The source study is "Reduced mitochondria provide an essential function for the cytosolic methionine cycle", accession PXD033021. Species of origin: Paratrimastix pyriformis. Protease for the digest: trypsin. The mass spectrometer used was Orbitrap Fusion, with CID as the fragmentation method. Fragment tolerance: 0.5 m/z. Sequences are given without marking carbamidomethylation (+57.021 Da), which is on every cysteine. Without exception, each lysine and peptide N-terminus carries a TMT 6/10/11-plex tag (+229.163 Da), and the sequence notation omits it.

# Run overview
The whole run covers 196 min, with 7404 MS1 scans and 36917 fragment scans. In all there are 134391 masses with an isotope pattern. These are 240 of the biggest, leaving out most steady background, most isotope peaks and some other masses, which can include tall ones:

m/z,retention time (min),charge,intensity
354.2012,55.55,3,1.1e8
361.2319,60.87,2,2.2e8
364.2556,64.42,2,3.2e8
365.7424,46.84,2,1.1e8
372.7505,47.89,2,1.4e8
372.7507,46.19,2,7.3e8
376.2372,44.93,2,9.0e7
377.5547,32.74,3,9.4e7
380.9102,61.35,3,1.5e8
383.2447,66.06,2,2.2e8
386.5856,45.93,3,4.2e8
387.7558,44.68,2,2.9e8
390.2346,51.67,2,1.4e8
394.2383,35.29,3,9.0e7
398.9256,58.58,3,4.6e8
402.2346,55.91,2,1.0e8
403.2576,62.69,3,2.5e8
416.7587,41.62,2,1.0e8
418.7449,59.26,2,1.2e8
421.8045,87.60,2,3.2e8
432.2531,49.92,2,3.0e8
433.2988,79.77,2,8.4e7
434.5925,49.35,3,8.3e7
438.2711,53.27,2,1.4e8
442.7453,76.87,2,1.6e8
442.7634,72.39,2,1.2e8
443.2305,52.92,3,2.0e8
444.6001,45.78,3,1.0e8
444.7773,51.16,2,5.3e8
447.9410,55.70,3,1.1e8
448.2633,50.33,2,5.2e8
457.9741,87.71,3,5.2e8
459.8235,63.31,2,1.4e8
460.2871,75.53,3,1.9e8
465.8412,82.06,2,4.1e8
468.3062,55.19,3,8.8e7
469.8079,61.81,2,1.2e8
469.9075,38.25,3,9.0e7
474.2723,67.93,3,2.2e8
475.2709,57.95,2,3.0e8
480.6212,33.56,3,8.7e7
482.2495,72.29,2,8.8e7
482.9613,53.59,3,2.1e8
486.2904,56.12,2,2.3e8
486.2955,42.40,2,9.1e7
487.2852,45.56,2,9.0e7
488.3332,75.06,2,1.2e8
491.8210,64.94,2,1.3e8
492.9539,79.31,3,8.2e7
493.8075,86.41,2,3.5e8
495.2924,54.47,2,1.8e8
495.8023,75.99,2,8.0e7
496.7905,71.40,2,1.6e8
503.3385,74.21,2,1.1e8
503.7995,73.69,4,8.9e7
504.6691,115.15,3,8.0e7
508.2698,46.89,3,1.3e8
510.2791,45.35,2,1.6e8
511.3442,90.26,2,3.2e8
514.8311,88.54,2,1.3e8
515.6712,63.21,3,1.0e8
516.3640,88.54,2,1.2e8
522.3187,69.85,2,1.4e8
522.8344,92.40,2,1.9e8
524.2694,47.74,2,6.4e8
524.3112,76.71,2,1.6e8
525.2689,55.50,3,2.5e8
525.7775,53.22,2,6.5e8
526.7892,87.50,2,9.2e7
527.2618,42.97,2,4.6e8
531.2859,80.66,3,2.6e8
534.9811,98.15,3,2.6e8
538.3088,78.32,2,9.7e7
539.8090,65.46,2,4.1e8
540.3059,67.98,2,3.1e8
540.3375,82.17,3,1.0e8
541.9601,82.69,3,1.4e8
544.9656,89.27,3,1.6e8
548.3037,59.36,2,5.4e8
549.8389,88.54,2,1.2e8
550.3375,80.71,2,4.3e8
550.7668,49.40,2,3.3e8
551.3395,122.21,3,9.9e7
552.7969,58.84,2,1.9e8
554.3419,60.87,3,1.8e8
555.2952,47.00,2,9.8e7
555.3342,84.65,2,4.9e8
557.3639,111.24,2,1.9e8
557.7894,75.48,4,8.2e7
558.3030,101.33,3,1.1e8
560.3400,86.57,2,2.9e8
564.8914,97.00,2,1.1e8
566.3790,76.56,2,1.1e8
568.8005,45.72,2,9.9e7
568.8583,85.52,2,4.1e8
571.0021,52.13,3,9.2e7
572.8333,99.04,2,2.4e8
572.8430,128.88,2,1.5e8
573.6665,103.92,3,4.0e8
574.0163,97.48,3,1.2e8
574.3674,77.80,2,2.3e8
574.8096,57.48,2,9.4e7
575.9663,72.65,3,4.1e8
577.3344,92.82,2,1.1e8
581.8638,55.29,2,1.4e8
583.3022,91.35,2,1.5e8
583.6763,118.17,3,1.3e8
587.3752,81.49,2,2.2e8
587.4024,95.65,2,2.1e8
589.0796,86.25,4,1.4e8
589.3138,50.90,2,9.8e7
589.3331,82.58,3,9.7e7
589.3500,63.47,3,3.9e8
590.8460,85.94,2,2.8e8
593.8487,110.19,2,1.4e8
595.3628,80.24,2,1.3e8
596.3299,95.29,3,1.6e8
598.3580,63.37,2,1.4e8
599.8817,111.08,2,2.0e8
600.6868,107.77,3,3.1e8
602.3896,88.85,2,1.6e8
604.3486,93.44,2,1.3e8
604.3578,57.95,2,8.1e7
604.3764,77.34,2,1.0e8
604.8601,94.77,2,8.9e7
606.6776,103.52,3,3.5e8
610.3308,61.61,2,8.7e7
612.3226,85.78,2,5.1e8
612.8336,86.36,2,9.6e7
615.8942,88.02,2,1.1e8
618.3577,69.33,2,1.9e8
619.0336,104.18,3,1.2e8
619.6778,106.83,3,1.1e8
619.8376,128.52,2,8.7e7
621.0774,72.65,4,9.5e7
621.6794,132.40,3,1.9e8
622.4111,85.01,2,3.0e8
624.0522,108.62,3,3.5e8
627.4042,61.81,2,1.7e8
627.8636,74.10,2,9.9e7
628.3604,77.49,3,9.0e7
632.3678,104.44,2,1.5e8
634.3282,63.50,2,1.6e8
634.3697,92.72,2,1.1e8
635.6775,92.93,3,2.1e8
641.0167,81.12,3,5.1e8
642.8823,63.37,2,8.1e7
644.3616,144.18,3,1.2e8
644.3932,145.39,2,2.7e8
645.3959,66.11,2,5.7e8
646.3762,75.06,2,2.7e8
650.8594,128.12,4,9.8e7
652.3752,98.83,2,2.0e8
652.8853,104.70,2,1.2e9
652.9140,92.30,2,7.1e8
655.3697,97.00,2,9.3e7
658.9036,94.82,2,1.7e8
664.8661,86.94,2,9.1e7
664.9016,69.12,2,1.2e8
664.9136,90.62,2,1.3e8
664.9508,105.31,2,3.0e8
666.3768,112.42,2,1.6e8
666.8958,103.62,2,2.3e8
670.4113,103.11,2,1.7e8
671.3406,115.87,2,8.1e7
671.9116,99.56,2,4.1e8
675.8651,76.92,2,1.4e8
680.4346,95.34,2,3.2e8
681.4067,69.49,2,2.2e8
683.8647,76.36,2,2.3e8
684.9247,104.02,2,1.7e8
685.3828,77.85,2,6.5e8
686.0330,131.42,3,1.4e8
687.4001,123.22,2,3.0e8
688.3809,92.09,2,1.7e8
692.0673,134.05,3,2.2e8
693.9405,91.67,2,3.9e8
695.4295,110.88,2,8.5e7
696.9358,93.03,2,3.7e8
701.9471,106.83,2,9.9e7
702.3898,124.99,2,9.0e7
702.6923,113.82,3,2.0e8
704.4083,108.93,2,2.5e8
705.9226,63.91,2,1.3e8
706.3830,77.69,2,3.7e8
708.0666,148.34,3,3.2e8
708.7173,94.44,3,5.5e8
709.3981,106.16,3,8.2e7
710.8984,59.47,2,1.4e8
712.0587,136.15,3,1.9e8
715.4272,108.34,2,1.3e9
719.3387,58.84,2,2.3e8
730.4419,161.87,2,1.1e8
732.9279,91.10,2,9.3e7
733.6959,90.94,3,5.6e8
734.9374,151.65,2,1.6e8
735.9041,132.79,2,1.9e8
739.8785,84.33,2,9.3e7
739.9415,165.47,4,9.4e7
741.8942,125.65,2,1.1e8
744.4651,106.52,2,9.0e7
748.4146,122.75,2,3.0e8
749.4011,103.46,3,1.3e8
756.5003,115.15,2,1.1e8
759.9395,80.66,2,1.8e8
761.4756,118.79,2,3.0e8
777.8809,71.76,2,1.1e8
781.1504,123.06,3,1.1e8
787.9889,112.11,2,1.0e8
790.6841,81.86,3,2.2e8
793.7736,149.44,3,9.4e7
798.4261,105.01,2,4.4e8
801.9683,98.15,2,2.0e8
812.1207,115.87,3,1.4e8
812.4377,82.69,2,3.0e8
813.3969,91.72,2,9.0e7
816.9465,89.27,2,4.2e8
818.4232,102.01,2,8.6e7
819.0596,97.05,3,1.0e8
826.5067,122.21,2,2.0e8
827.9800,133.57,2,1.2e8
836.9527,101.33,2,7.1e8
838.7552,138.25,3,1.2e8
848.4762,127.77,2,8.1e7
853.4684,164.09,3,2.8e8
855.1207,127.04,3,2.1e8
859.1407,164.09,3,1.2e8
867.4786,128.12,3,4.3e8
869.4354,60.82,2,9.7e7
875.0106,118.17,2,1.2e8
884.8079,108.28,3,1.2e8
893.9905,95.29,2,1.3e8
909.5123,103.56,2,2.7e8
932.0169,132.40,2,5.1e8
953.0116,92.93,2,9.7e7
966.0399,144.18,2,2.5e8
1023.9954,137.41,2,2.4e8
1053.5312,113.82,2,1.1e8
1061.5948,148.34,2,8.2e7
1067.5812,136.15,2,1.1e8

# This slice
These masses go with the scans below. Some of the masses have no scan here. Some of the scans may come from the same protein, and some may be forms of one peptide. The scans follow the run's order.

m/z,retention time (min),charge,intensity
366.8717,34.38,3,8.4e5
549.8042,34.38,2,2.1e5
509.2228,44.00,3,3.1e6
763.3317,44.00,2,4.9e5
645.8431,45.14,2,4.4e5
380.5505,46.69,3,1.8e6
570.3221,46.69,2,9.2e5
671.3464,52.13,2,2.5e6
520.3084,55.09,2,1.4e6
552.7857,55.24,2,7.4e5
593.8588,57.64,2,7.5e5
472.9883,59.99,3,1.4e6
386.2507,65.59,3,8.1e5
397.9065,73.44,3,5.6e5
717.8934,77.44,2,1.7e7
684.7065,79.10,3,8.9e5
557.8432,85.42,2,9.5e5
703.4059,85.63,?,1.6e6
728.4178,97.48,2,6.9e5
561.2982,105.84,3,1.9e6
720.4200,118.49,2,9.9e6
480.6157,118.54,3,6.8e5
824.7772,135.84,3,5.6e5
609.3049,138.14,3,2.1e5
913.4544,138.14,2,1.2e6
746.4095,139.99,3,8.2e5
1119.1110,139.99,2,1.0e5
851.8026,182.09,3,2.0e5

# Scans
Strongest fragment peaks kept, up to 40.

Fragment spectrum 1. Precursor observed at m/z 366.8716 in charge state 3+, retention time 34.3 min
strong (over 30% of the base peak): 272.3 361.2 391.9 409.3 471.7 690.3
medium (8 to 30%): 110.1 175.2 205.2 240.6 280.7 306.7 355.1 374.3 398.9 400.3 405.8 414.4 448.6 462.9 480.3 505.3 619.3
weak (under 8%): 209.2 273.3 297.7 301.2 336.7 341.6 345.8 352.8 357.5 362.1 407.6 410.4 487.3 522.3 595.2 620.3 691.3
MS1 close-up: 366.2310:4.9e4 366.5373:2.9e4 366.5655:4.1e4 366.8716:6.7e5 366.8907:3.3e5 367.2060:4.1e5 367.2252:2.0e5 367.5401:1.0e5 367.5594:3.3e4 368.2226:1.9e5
Putative IDs:
  AFGNAHPR (99%)
Source protein: RRM domain-containing protein (PAPYR_3962, A0ABQ8URB9)
Explained peaks:
y1: 175.2
y2: 272.3
y3: 409.3
y3^2: 205.2
y4: 480.3
y4^2: 240.6
y5^2: 297.7
b1: 301.2
b3: 505.3
b4: 619.3
b5: 690.3
b5^2: 345.8
b6^2: 414.4
b7^2: 462.9
b3-H2O: 487.3
b5-H2O^2: 336.7
parent-H2O^3: 361.2
immonium H: 110.1
y3 13C: 410.4
b4 13C: 620.3
b5 13C: 691.3

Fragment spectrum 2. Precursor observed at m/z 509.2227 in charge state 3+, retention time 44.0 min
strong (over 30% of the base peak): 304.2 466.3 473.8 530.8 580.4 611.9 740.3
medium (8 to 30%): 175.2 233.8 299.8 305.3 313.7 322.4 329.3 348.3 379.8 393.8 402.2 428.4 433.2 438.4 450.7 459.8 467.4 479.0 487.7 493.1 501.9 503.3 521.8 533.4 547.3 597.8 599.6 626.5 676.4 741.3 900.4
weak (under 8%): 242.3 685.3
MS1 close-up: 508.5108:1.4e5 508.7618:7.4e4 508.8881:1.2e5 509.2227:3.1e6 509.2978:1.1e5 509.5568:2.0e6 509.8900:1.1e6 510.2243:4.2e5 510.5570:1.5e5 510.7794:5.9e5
Putative IDs:
  VHCCCFEER (99%)
Source protein: Ribosome biogenesis protein YTM1 (PAPYR_5382, A0ABQ8UKU6)
Explained peaks:
y1: 175.2
y2: 304.2
y3: 433.2
y4: 580.4
y5: 740.3
y6: 900.4
y6^2: 450.7
y7^2: 530.8
y8^2: 599.6
b1: 329.3
b2: 466.3
b2^2: 233.8
b3: 626.5
b3^2: 313.7
b4^2: 393.8
b5^2: 473.8
b6^2: 547.3
b7^2: 611.9
b8^2: 676.4
y7-H2O^2: 521.8
a2: 438.4
parent-H2O^3: 503.3
b2 13C: 467.4
y5 13C: 741.3

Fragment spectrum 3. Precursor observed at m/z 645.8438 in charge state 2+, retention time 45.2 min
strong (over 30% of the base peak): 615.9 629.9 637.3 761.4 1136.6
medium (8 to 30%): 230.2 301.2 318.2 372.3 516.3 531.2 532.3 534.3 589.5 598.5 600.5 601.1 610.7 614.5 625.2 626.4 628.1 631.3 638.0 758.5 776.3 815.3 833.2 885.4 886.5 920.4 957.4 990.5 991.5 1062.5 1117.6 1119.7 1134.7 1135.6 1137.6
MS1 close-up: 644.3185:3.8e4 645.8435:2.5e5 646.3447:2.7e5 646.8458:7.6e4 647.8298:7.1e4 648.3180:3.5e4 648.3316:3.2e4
Putative IDs:
  AASGQLGAACR (80%)
Source protein: Cell envelope integrity protein TolA (PAPYR_3862, A0ABQ8US02), if the peptide is right
Explained peaks:
y5: 534.3
y10: 990.5
b1: 301.2
b2: 372.3
b4: 516.3
b8: 885.4
y2-NH3: 318.2
y8-NH3: 815.3
parent-H2O^2: 637.3

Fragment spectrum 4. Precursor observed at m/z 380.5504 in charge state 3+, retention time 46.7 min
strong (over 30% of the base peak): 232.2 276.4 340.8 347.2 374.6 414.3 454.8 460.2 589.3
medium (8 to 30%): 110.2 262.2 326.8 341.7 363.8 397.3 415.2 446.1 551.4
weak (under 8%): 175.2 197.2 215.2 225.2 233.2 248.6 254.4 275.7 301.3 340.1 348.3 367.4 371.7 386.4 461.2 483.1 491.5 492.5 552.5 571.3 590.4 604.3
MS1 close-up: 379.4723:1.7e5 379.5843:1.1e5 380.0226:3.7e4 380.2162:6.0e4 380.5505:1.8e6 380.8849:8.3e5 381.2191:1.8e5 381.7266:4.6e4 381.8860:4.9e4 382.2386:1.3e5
Putative IDs:
  AIHELDGR (99%)
Source protein: RRM domain-containing protein (PAPYR_3962, A0ABQ8URB9)
Explained peaks:
y1: 175.2
y2: 232.2
y3: 347.2
y4: 460.2
y5: 589.3
y6^2: 363.8
b1: 301.3
b2: 414.3
b3: 551.4
b3^2: 276.4
b4^2: 340.8
b5^2: 397.3
b6^2: 454.8
y5-H2O: 571.3
a2: 386.4
parent-H2O^3: 374.6
immonium H: 110.2
b2 13C: 415.2
y4 13C: 461.2
b3 13C: 552.5
y5 13C: 590.4

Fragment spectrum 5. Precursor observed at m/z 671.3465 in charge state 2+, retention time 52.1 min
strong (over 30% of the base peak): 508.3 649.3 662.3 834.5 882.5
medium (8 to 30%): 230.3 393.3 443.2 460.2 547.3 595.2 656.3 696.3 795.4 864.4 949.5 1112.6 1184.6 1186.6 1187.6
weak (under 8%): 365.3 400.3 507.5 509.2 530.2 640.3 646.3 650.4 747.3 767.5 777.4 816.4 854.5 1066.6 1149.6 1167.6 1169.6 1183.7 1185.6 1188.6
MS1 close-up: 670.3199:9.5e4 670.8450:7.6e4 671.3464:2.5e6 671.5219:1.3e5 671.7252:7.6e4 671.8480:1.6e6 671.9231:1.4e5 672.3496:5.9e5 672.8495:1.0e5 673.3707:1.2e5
Putative IDs:
  YDSTVSPSTR (99%)
Source protein: ATP-dependent RNA helicase DEAH13 (PAPYR_4964, A0ABQ8UIW9)
Explained peaks:
y4: 460.2
y5: 547.3
y6: 646.3
y7: 747.3
y8: 834.5
y9: 949.5
b1: 393.3
b2: 508.3
b3: 595.2
b4: 696.3
b5: 795.4
b6: 882.5
b8: 1066.6
b9: 1167.6
y4-NH3: 443.2
y5-NH3: 530.2
y8-H2O: 816.4
b5-H2O: 777.4
b6-H2O: 864.4
b9-H2O: 1149.6
a6: 854.5
parent-H2O^2: 662.3
b2 13C: 509.2

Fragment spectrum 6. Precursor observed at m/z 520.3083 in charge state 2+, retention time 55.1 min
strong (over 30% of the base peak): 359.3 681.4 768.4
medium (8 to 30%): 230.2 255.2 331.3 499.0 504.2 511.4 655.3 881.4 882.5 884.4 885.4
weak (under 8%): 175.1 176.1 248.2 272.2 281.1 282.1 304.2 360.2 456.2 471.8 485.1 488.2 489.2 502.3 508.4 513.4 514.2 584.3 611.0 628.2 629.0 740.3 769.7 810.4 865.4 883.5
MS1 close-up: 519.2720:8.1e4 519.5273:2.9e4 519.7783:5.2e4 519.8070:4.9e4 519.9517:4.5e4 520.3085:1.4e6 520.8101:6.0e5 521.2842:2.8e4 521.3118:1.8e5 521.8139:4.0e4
Putative IDs:
  EPAGALPR (99%)
Source protein: RRM domain-containing protein (PAPYR_3962, A0ABQ8URB9)
Explained peaks:
y1: 175.1
y2: 272.2
y5: 513.4
y7: 681.4
b1: 359.3
b5: 655.3
b6: 768.4
b7: 865.4
y2-NH3: 255.2
a1: 331.3
parent-H2O^2: 511.4
b1 13C: 360.2

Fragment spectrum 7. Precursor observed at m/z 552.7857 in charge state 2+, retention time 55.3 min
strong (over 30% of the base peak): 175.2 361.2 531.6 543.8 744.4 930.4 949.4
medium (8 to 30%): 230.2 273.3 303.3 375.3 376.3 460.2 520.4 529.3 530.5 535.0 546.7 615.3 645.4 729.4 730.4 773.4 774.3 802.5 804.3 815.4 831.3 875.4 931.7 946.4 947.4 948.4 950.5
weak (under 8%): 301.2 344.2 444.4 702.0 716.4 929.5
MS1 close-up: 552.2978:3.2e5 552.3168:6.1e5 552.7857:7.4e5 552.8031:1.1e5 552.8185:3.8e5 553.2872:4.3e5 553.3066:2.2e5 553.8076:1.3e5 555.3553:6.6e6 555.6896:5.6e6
Putative IDs:
  AGWAEADR (99%)
Source protein: Cell envelope integrity protein TolA (PAPYR_3862, A0ABQ8US02)
Explained peaks:
y1: 175.2
y3: 361.2
y7: 804.3
b1: 301.2
b4: 615.3
b5: 744.4
b6: 815.4
b7: 930.4
y3-NH3: 344.2
y6-H2O: 729.4
a5: 716.4
parent-H2O^2: 543.8

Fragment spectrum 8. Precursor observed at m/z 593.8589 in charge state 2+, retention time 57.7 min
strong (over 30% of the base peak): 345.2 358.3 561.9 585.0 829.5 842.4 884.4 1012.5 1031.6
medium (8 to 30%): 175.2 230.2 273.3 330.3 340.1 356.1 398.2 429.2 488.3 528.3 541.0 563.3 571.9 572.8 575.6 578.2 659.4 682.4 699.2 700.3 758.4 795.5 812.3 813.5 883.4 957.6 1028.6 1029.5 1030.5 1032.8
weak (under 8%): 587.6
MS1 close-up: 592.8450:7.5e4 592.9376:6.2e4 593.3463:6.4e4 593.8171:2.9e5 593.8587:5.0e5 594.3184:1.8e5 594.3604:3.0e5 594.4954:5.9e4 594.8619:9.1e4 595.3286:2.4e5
Putative IDs:
  QAVATLAQR (98%)
Source protein: Cell envelope integrity protein TolA (PAPYR_3862, A0ABQ8US02)
Explained peaks:
y1: 175.2
y6: 659.4
y7: 758.4
y8: 829.5
b1: 358.3
b2: 429.2
b3: 528.3
b5: 700.3
b6: 813.5
b7: 884.4
b8: 1012.5
y3-H2O: 356.1
b5-H2O: 682.4
b6-H2O: 795.5
a1 or y6^2: 330.3
parent-H2O^2: 585.0

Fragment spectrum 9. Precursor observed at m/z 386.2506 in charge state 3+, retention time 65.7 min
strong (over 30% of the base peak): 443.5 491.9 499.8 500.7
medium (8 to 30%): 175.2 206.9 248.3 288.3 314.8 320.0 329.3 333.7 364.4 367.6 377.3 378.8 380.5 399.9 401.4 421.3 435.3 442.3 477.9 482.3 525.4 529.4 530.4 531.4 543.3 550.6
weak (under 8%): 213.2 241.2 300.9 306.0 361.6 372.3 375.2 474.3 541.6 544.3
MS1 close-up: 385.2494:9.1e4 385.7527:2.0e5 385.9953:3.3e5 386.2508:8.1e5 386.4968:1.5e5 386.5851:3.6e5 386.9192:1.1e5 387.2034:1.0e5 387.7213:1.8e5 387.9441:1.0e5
Putative IDs:
  RIEQLLR (90%)
  RLEQLIR (10%)
I/L variants: identical fragment masses.
Source protein: TRAF-type domain-containing protein (PAPYR_11366, A0ABQ8U5P1)
Explained peaks for the leading candidate:
y1: 175.2
y2: 288.3
y3: 401.4
y4: 529.4
b3^2: 314.8
b4^2: 378.8
b5^2: 435.3
b6^2: 491.9
parent-H2O^3: 380.5

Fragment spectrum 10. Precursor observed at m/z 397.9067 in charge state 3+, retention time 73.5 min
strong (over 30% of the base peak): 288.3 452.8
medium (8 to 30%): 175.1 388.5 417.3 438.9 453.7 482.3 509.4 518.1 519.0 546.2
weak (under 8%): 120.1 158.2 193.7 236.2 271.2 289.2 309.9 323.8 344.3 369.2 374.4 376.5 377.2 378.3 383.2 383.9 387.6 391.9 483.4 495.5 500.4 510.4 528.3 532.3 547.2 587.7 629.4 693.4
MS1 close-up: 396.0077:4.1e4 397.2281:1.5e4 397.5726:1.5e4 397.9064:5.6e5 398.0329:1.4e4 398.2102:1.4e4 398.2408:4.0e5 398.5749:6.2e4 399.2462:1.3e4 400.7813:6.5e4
Putative IDs:
  RLFEELR (99%)
Source protein: Uncharacterized protein (PAPYR_7248, A0ABQ8UJ65)
Explained peaks:
y1: 175.1
y2: 288.3
y3: 417.3
y4: 546.2
y5: 693.4
b1^2: 193.7
b3^2: 323.8
b4^2: 388.5
b5^2: 452.8
b6^2: 509.4
y1-NH3: 158.2
y2-NH3: 271.2
b2-NH3: 482.3
immonium F: 120.1
b2-NH3 13C: 483.4
y4 13C: 547.2

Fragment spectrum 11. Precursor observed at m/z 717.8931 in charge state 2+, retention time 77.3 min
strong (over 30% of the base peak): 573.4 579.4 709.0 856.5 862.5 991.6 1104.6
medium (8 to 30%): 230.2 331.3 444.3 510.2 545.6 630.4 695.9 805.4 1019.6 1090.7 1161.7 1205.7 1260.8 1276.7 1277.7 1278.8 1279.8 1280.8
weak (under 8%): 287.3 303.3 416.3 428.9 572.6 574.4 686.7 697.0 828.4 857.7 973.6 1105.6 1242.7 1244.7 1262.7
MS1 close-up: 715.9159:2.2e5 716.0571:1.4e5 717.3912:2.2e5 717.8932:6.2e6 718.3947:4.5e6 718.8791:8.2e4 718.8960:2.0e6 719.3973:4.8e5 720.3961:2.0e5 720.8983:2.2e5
Putative IDs:
  TLEGPEYAAVR (99%)
Source protein: N-acylglucosamine 2-epimerase (PAPYR_3440, A0ABQ8UMJ9)
Explained peaks:
y5: 579.4
y7: 805.4
y8: 862.5
y9: 991.6
y10: 1104.6
b1: 331.3
b2: 444.3
b3: 573.4
b4: 630.4
b6: 856.5
b7: 1019.6
b8: 1090.7
b9: 1161.7
b10: 1260.8
y9-H2O: 973.6
b10-H2O: 1242.7
a1: 303.3
parent-H2O^2: 709.0
b3 13C: 574.4
b6 13C: 857.7
y10 13C: 1105.6

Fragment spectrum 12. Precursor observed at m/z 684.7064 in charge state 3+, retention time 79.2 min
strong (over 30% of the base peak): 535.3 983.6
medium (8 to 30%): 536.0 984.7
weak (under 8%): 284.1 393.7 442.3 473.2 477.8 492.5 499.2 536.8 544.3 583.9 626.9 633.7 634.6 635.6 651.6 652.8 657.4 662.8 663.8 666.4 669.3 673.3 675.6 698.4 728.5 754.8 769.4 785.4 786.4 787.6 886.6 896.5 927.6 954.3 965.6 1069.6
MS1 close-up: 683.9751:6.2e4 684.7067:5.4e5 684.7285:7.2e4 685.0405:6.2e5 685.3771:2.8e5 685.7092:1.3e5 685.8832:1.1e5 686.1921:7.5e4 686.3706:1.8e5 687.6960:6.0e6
Putative IDs:
  REEAAPADPTGALAQGLR (99%)
Source protein: Cell envelope integrity protein TolA (PAPYR_3862, A0ABQ8US02)
Explained peaks:
y4: 473.2
y5: 544.3
y6: 657.4
y8: 785.4
y9: 886.6
y10: 983.6
y10^2: 492.5
b5: 786.4
b6^2: 442.3
b7^2: 477.8
b8: 1069.6
b8^2: 535.3
b11^2: 662.8
y10 13C: 984.7

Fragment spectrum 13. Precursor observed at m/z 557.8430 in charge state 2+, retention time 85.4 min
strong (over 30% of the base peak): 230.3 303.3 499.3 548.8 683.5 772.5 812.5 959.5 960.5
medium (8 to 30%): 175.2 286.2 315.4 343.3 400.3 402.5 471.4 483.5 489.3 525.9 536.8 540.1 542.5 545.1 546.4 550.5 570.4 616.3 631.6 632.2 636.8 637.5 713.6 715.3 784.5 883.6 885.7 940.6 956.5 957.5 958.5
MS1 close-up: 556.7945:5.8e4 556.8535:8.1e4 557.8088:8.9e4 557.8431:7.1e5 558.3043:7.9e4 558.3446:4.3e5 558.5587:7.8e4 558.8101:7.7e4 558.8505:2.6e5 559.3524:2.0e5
Putative IDs:
  LGVALEAGR (99%)
Source protein: Cell envelope integrity protein TolA (PAPYR_3862, A0ABQ8US02)
Explained peaks:
y1: 175.2
y3: 303.3
y6: 616.3
y7: 715.3
y8: 772.5
b1: 343.3
b2: 400.3
b3: 499.3
b4: 570.4
b5: 683.5
b6: 812.5
b7: 883.6
b8: 940.6
y3-NH3: 286.2
a1: 315.4
a3: 471.4
a6: 784.5
parent-H2O^2: 548.8

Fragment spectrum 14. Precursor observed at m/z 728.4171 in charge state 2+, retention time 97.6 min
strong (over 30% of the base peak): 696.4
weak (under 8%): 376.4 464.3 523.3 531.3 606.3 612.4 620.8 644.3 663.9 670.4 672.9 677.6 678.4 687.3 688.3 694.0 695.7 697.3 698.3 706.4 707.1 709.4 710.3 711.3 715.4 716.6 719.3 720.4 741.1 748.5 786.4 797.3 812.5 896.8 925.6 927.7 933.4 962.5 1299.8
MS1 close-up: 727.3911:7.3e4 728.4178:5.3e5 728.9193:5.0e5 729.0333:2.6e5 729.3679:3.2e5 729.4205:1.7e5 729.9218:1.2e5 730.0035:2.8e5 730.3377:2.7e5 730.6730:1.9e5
Putative IDs:
  ATELAAM(+15.99)FK (90%)
Source protein: N-acylglucosamine 2-epimerase (PAPYR_3440, A0ABQ8UMJ9)
Explained peaks:
y1: 376.4
y2: 523.3
y3: 670.4
y6: 925.6
b4: 644.3
b5: 715.4
b6: 786.4
b7: 933.4
parent-H2O^2: 719.3

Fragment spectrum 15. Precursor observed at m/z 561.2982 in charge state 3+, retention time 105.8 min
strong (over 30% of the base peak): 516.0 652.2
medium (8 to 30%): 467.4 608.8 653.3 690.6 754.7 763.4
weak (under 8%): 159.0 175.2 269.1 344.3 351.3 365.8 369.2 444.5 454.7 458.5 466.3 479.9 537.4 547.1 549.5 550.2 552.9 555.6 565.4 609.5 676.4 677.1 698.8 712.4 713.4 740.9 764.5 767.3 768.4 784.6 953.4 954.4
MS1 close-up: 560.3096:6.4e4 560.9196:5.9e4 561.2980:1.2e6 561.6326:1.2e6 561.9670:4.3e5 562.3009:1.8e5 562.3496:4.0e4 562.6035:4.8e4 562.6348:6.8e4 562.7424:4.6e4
Putative IDs:
  RPVFWDWYQR (99%)
Source protein: N-acylglucosamine 2-epimerase (PAPYR_3440, A0ABQ8UMJ9)
Explained peaks:
y1: 175.2
y4: 652.2
y5: 767.3
y6: 953.4
b5^2: 458.5
b6^2: 516.0
b7^2: 608.8
b8^2: 690.6
b9^2: 754.7
b4-NH3: 712.4
parent-H2O^3: 555.6
immonium W: 159.0
y4 13C: 653.3
b4-NH3 13C: 713.4
y5 13C: 768.4

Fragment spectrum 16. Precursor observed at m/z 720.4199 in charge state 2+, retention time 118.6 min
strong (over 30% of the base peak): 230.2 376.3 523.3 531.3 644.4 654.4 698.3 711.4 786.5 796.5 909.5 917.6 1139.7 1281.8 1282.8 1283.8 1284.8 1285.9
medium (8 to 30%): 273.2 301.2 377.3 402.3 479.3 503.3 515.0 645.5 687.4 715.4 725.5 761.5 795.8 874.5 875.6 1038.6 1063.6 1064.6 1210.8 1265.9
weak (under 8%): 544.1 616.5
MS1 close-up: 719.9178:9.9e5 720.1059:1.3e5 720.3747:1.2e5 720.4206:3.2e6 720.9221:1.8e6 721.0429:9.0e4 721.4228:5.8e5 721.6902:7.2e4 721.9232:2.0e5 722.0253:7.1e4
Against scan 14, this peptide measures about 15.99 Da lighter. Shared peaks include that scan's b4, b5, b6, y1 and y2. Shifted by that mass: scan 14's b7 to 917.6, y3 to 654.4, y6 to 909.5.
Putative IDs:
  ATELAAMFK (99%)
Source protein: N-acylglucosamine 2-epimerase (PAPYR_3440, A0ABQ8UMJ9)
Explained peaks:
y1: 376.3
y2: 523.3
y3: 654.4
y4: 725.5
y5: 796.5
y6: 909.5
y7: 1038.6
y8: 1139.7
b1: 301.2
b2: 402.3
b3: 531.3
b4: 644.4
b5: 715.4
b6: 786.5
b7: 917.6
b8: 1064.6
a1: 273.2
a3: 503.3
a4: 616.5
parent-H2O^2: 711.4
y1 13C: 377.3
b4 13C: 645.5

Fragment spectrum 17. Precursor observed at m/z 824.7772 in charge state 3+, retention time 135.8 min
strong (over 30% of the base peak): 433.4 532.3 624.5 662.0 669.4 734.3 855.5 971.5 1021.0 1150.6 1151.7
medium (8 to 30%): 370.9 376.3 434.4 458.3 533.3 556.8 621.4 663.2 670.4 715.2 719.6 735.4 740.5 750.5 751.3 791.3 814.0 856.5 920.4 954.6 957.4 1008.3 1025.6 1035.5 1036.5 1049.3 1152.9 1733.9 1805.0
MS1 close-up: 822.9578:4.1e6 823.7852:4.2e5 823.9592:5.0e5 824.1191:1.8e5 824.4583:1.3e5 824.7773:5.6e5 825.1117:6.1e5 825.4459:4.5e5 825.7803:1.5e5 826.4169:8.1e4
Putative IDs:
  EVYLWDDPLSAVDAHVGK (99%)
Source protein: Multidrug resistance-associated protein 9 (PAPYR_10081, A0ABQ8U9G3)
Explained peaks:
y1: 376.3
y2: 433.4
y3: 532.3
y4: 669.4
y5: 740.5
y5^2: 370.9
y6: 855.5
y7: 954.6
y8: 1025.6
y9^2: 556.8
y11^2: 662.0
y12^2: 719.6
y16^2: 1008.3
b2: 458.3
b3: 621.4
b4: 734.3
b5: 920.4
b6: 1035.5
b7: 1150.6
b8^2: 624.5
b15^2: 971.5
b10-H2O^2: 715.2
b17^2 or y17-NH3^2: 1049.3
y2 13C: 434.4
y3 13C: 533.3
y4 13C: 670.4
b4 13C: 735.4
y6 13C: 856.5
b6 13C: 1036.5
b7 13C: 1151.7

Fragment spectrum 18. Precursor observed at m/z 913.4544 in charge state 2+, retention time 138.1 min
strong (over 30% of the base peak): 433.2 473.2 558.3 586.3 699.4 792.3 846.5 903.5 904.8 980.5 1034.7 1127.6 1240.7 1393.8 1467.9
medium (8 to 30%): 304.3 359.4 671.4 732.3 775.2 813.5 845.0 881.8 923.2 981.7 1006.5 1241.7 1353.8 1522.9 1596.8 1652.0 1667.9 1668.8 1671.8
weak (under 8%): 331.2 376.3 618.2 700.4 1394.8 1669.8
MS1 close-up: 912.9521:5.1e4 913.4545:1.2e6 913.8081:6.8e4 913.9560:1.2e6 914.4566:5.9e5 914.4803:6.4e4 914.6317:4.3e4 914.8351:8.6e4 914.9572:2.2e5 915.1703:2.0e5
Putative IDs:
  ENILFGMPFDEER (99%)
Source protein: Multidrug resistance-associated protein 9 (PAPYR_10081, A0ABQ8U9G3)
Explained peaks:
y2: 304.3
y3: 433.2
y6: 792.3
y7: 923.2
y8: 980.5
y9: 1127.6
y10: 1240.7
y11: 1353.8
y12: 1467.9
b1: 359.4
b2: 473.2
b3: 586.3
b4: 699.4
b5: 846.5
b6: 903.5
b7: 1034.7
b10: 1393.8
b11: 1522.9
b12: 1652.0
a1: 331.2
a3: 558.3
a4: 671.4
parent-H2O^2: 904.8
b4 13C: 700.4
y10 13C: 1241.7
b10 13C: 1394.8

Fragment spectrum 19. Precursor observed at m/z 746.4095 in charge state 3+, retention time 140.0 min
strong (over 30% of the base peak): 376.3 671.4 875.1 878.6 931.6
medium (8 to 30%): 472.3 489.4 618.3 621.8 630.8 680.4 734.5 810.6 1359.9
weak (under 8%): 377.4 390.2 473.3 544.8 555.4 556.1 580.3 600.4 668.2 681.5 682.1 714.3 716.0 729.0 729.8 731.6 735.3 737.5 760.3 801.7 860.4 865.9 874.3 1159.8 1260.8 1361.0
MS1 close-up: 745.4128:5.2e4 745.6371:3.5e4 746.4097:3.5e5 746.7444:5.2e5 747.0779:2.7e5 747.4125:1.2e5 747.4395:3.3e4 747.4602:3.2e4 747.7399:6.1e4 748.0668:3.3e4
Putative IDs:
  LPIYNEEATVMEEIK (99%)
Source protein: ATP-dependent RNA helicase DEAH13 (PAPYR_4964, A0ABQ8UIW9)
Explained peaks:
y1: 376.3
y2: 489.4
y3: 618.3
y5: 878.6
b7^2: 544.8
b8: 1159.8
b8^2: 580.3
b9: 1260.8
b10: 1359.9
b10^2: 680.4
b12^2: 810.6
b13^2: 875.1
b14^2: 931.6
y2-NH3: 472.3
y3-H2O: 600.4
b9-H2O^2: 621.8
b10-H2O^2: 671.4
b12-H2O^2: 801.7
b9^2 or y9-H2O^2: 630.8
y1 13C: 377.4
y2-NH3 13C: 473.3
b10 13C: 1361.0

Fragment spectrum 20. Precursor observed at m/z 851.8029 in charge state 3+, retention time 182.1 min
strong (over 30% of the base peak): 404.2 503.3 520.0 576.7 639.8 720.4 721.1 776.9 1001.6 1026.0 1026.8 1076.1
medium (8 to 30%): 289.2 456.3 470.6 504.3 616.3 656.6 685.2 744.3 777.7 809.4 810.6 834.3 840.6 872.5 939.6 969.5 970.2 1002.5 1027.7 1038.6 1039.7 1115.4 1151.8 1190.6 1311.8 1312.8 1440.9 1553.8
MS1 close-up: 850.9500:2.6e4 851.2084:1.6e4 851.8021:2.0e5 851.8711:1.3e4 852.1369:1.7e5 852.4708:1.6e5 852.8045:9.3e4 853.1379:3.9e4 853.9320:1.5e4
Putative IDs:
  LLPSVAEVLCGAIEQQIVDNR (99%)
Source protein: Ral GTPase-activating protein subunit alpha-2 (PAPYR_9581, A0ABQ8UDK9)
Explained peaks:
y2: 289.2
y3: 404.2
y4: 503.3
y5: 616.3
y6: 744.3
y7: 872.5
b2: 456.3
b7: 939.6
b8: 1038.6
b8^2: 520.0
b9: 1151.8
b9^2: 576.7
b10: 1311.8
b10^2: 656.6
b11^2: 685.2
b12^2: 720.4
b13^2: 776.9
b16^2: 969.5
b17^2: 1026.0
b18^2: 1076.1
b20^2: 1190.6
y4 13C: 504.3
b8 13C: 1039.7
b10 13C: 1312.8

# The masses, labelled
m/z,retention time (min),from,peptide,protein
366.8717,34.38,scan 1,AFGNAHPR,RRM domain-containing protein (A0ABQ8URB9)
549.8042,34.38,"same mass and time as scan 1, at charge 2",AFGNAHPR,RRM domain-containing protein (A0ABQ8URB9)
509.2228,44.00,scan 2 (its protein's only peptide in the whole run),VHCCCFEER,Ribosome biogenesis protein YTM1 (A0ABQ8UKU6) (rests on one peptide)
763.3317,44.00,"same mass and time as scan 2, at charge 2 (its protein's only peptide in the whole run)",VHCCCFEER,Ribosome biogenesis protein YTM1 (A0ABQ8UKU6) (rests on one peptide)
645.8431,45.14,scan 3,AASGQLGAACR (uncertain),"Cell envelope integrity protein TolA (A0ABQ8US02), if the peptide is right"
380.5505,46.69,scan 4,AIHELDGR,RRM domain-containing protein (A0ABQ8URB9)
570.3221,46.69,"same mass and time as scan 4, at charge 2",AIHELDGR,RRM domain-containing protein (A0ABQ8URB9)
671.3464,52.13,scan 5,YDSTVSPSTR,ATP-dependent RNA helicase DEAH13 (A0ABQ8UIW9)
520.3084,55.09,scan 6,EPAGALPR,RRM domain-containing protein (A0ABQ8URB9)
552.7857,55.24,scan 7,AGWAEADR,Cell envelope integrity protein TolA (A0ABQ8US02)
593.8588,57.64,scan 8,QAVATLAQR,Cell envelope integrity protein TolA (A0ABQ8US02)
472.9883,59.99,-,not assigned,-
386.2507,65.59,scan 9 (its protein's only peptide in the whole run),RIEQLLR,TRAF-type domain-containing protein (A0ABQ8U5P1) (rests on one peptide)
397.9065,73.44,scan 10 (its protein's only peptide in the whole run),RLFEELR,Uncharacterized protein (A0ABQ8UJ65) (rests on one peptide)
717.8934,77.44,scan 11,TLEGPEYAAVR,N-acylglucosamine 2-epimerase (A0ABQ8UMJ9)
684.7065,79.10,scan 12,REEAAPADPTGALAQGLR,Cell envelope integrity protein TolA (A0ABQ8US02)
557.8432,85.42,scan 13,LGVALEAGR,Cell envelope integrity protein TolA (A0ABQ8US02)
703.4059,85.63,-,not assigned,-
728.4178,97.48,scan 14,ATELAAM(+15.99)FK,N-acylglucosamine 2-epimerase (A0ABQ8UMJ9)
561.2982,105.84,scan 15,RPVFWDWYQR,N-acylglucosamine 2-epimerase (A0ABQ8UMJ9)
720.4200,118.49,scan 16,ATELAAMFK,N-acylglucosamine 2-epimerase (A0ABQ8UMJ9)
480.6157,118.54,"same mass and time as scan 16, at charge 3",ATELAAMFK,N-acylglucosamine 2-epimerase (A0ABQ8UMJ9)
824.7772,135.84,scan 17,EVYLWDDPLSAVDAHVGK,Multidrug resistance-associated protein 9 (A0ABQ8U9G3)
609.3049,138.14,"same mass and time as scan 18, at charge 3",ENILFGMPFDEER,Multidrug resistance-associated protein 9 (A0ABQ8U9G3)
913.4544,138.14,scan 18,ENILFGMPFDEER,Multidrug resistance-associated protein 9 (A0ABQ8U9G3)
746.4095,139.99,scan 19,LPIYNEEATVMEEIK,ATP-dependent RNA helicase DEAH13 (A0ABQ8UIW9)
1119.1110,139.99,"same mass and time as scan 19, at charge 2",LPIYNEEATVMEEIK,ATP-dependent RNA helicase DEAH13 (A0ABQ8UIW9)
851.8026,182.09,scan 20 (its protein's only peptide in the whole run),LLPSVAEVLCGAIEQQIVDNR,Ral GTPase-activating protein subunit alpha-2 (A0ABQ8UDK9) (rests on one peptide)

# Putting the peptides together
- Scans 1, 4 and 6: 3 peptides of RRM domain-containing protein (PAPYR_3962, A0ABQ8URB9). These scans cover residues 8-15, 90-97 and 327-334 of its 1100 residues.
- Scans 5 and 19: 2 peptides of ATP-dependent RNA helicase DEAH13 (PAPYR_4964, A0ABQ8UIW9). These scans cover residues 159-173 and 248-257 of its 1332 residues.
- Scans 7, 8, 12 and 13: 4 peptides of Cell envelope integrity protein TolA (PAPYR_3862, A0ABQ8US02). These scans cover residues 766-783, 802-809, 913-921 and 986-994 of its 2457 residues. Scan 3 may belong here too.
- Scans 11, 14, 15 and 16: 3 peptides of N-acylglucosamine 2-epimerase (PAPYR_3440, A0ABQ8UMJ9). These scans cover residues 19-27, 284-294 and 360-369 of its 430 residues.
- Scans 17 and 18: 2 peptides of Multidrug resistance-associated protein 9 (PAPYR_10081, A0ABQ8U9G3). These scans cover residues 518-530 and 581-598 of its 800 residues.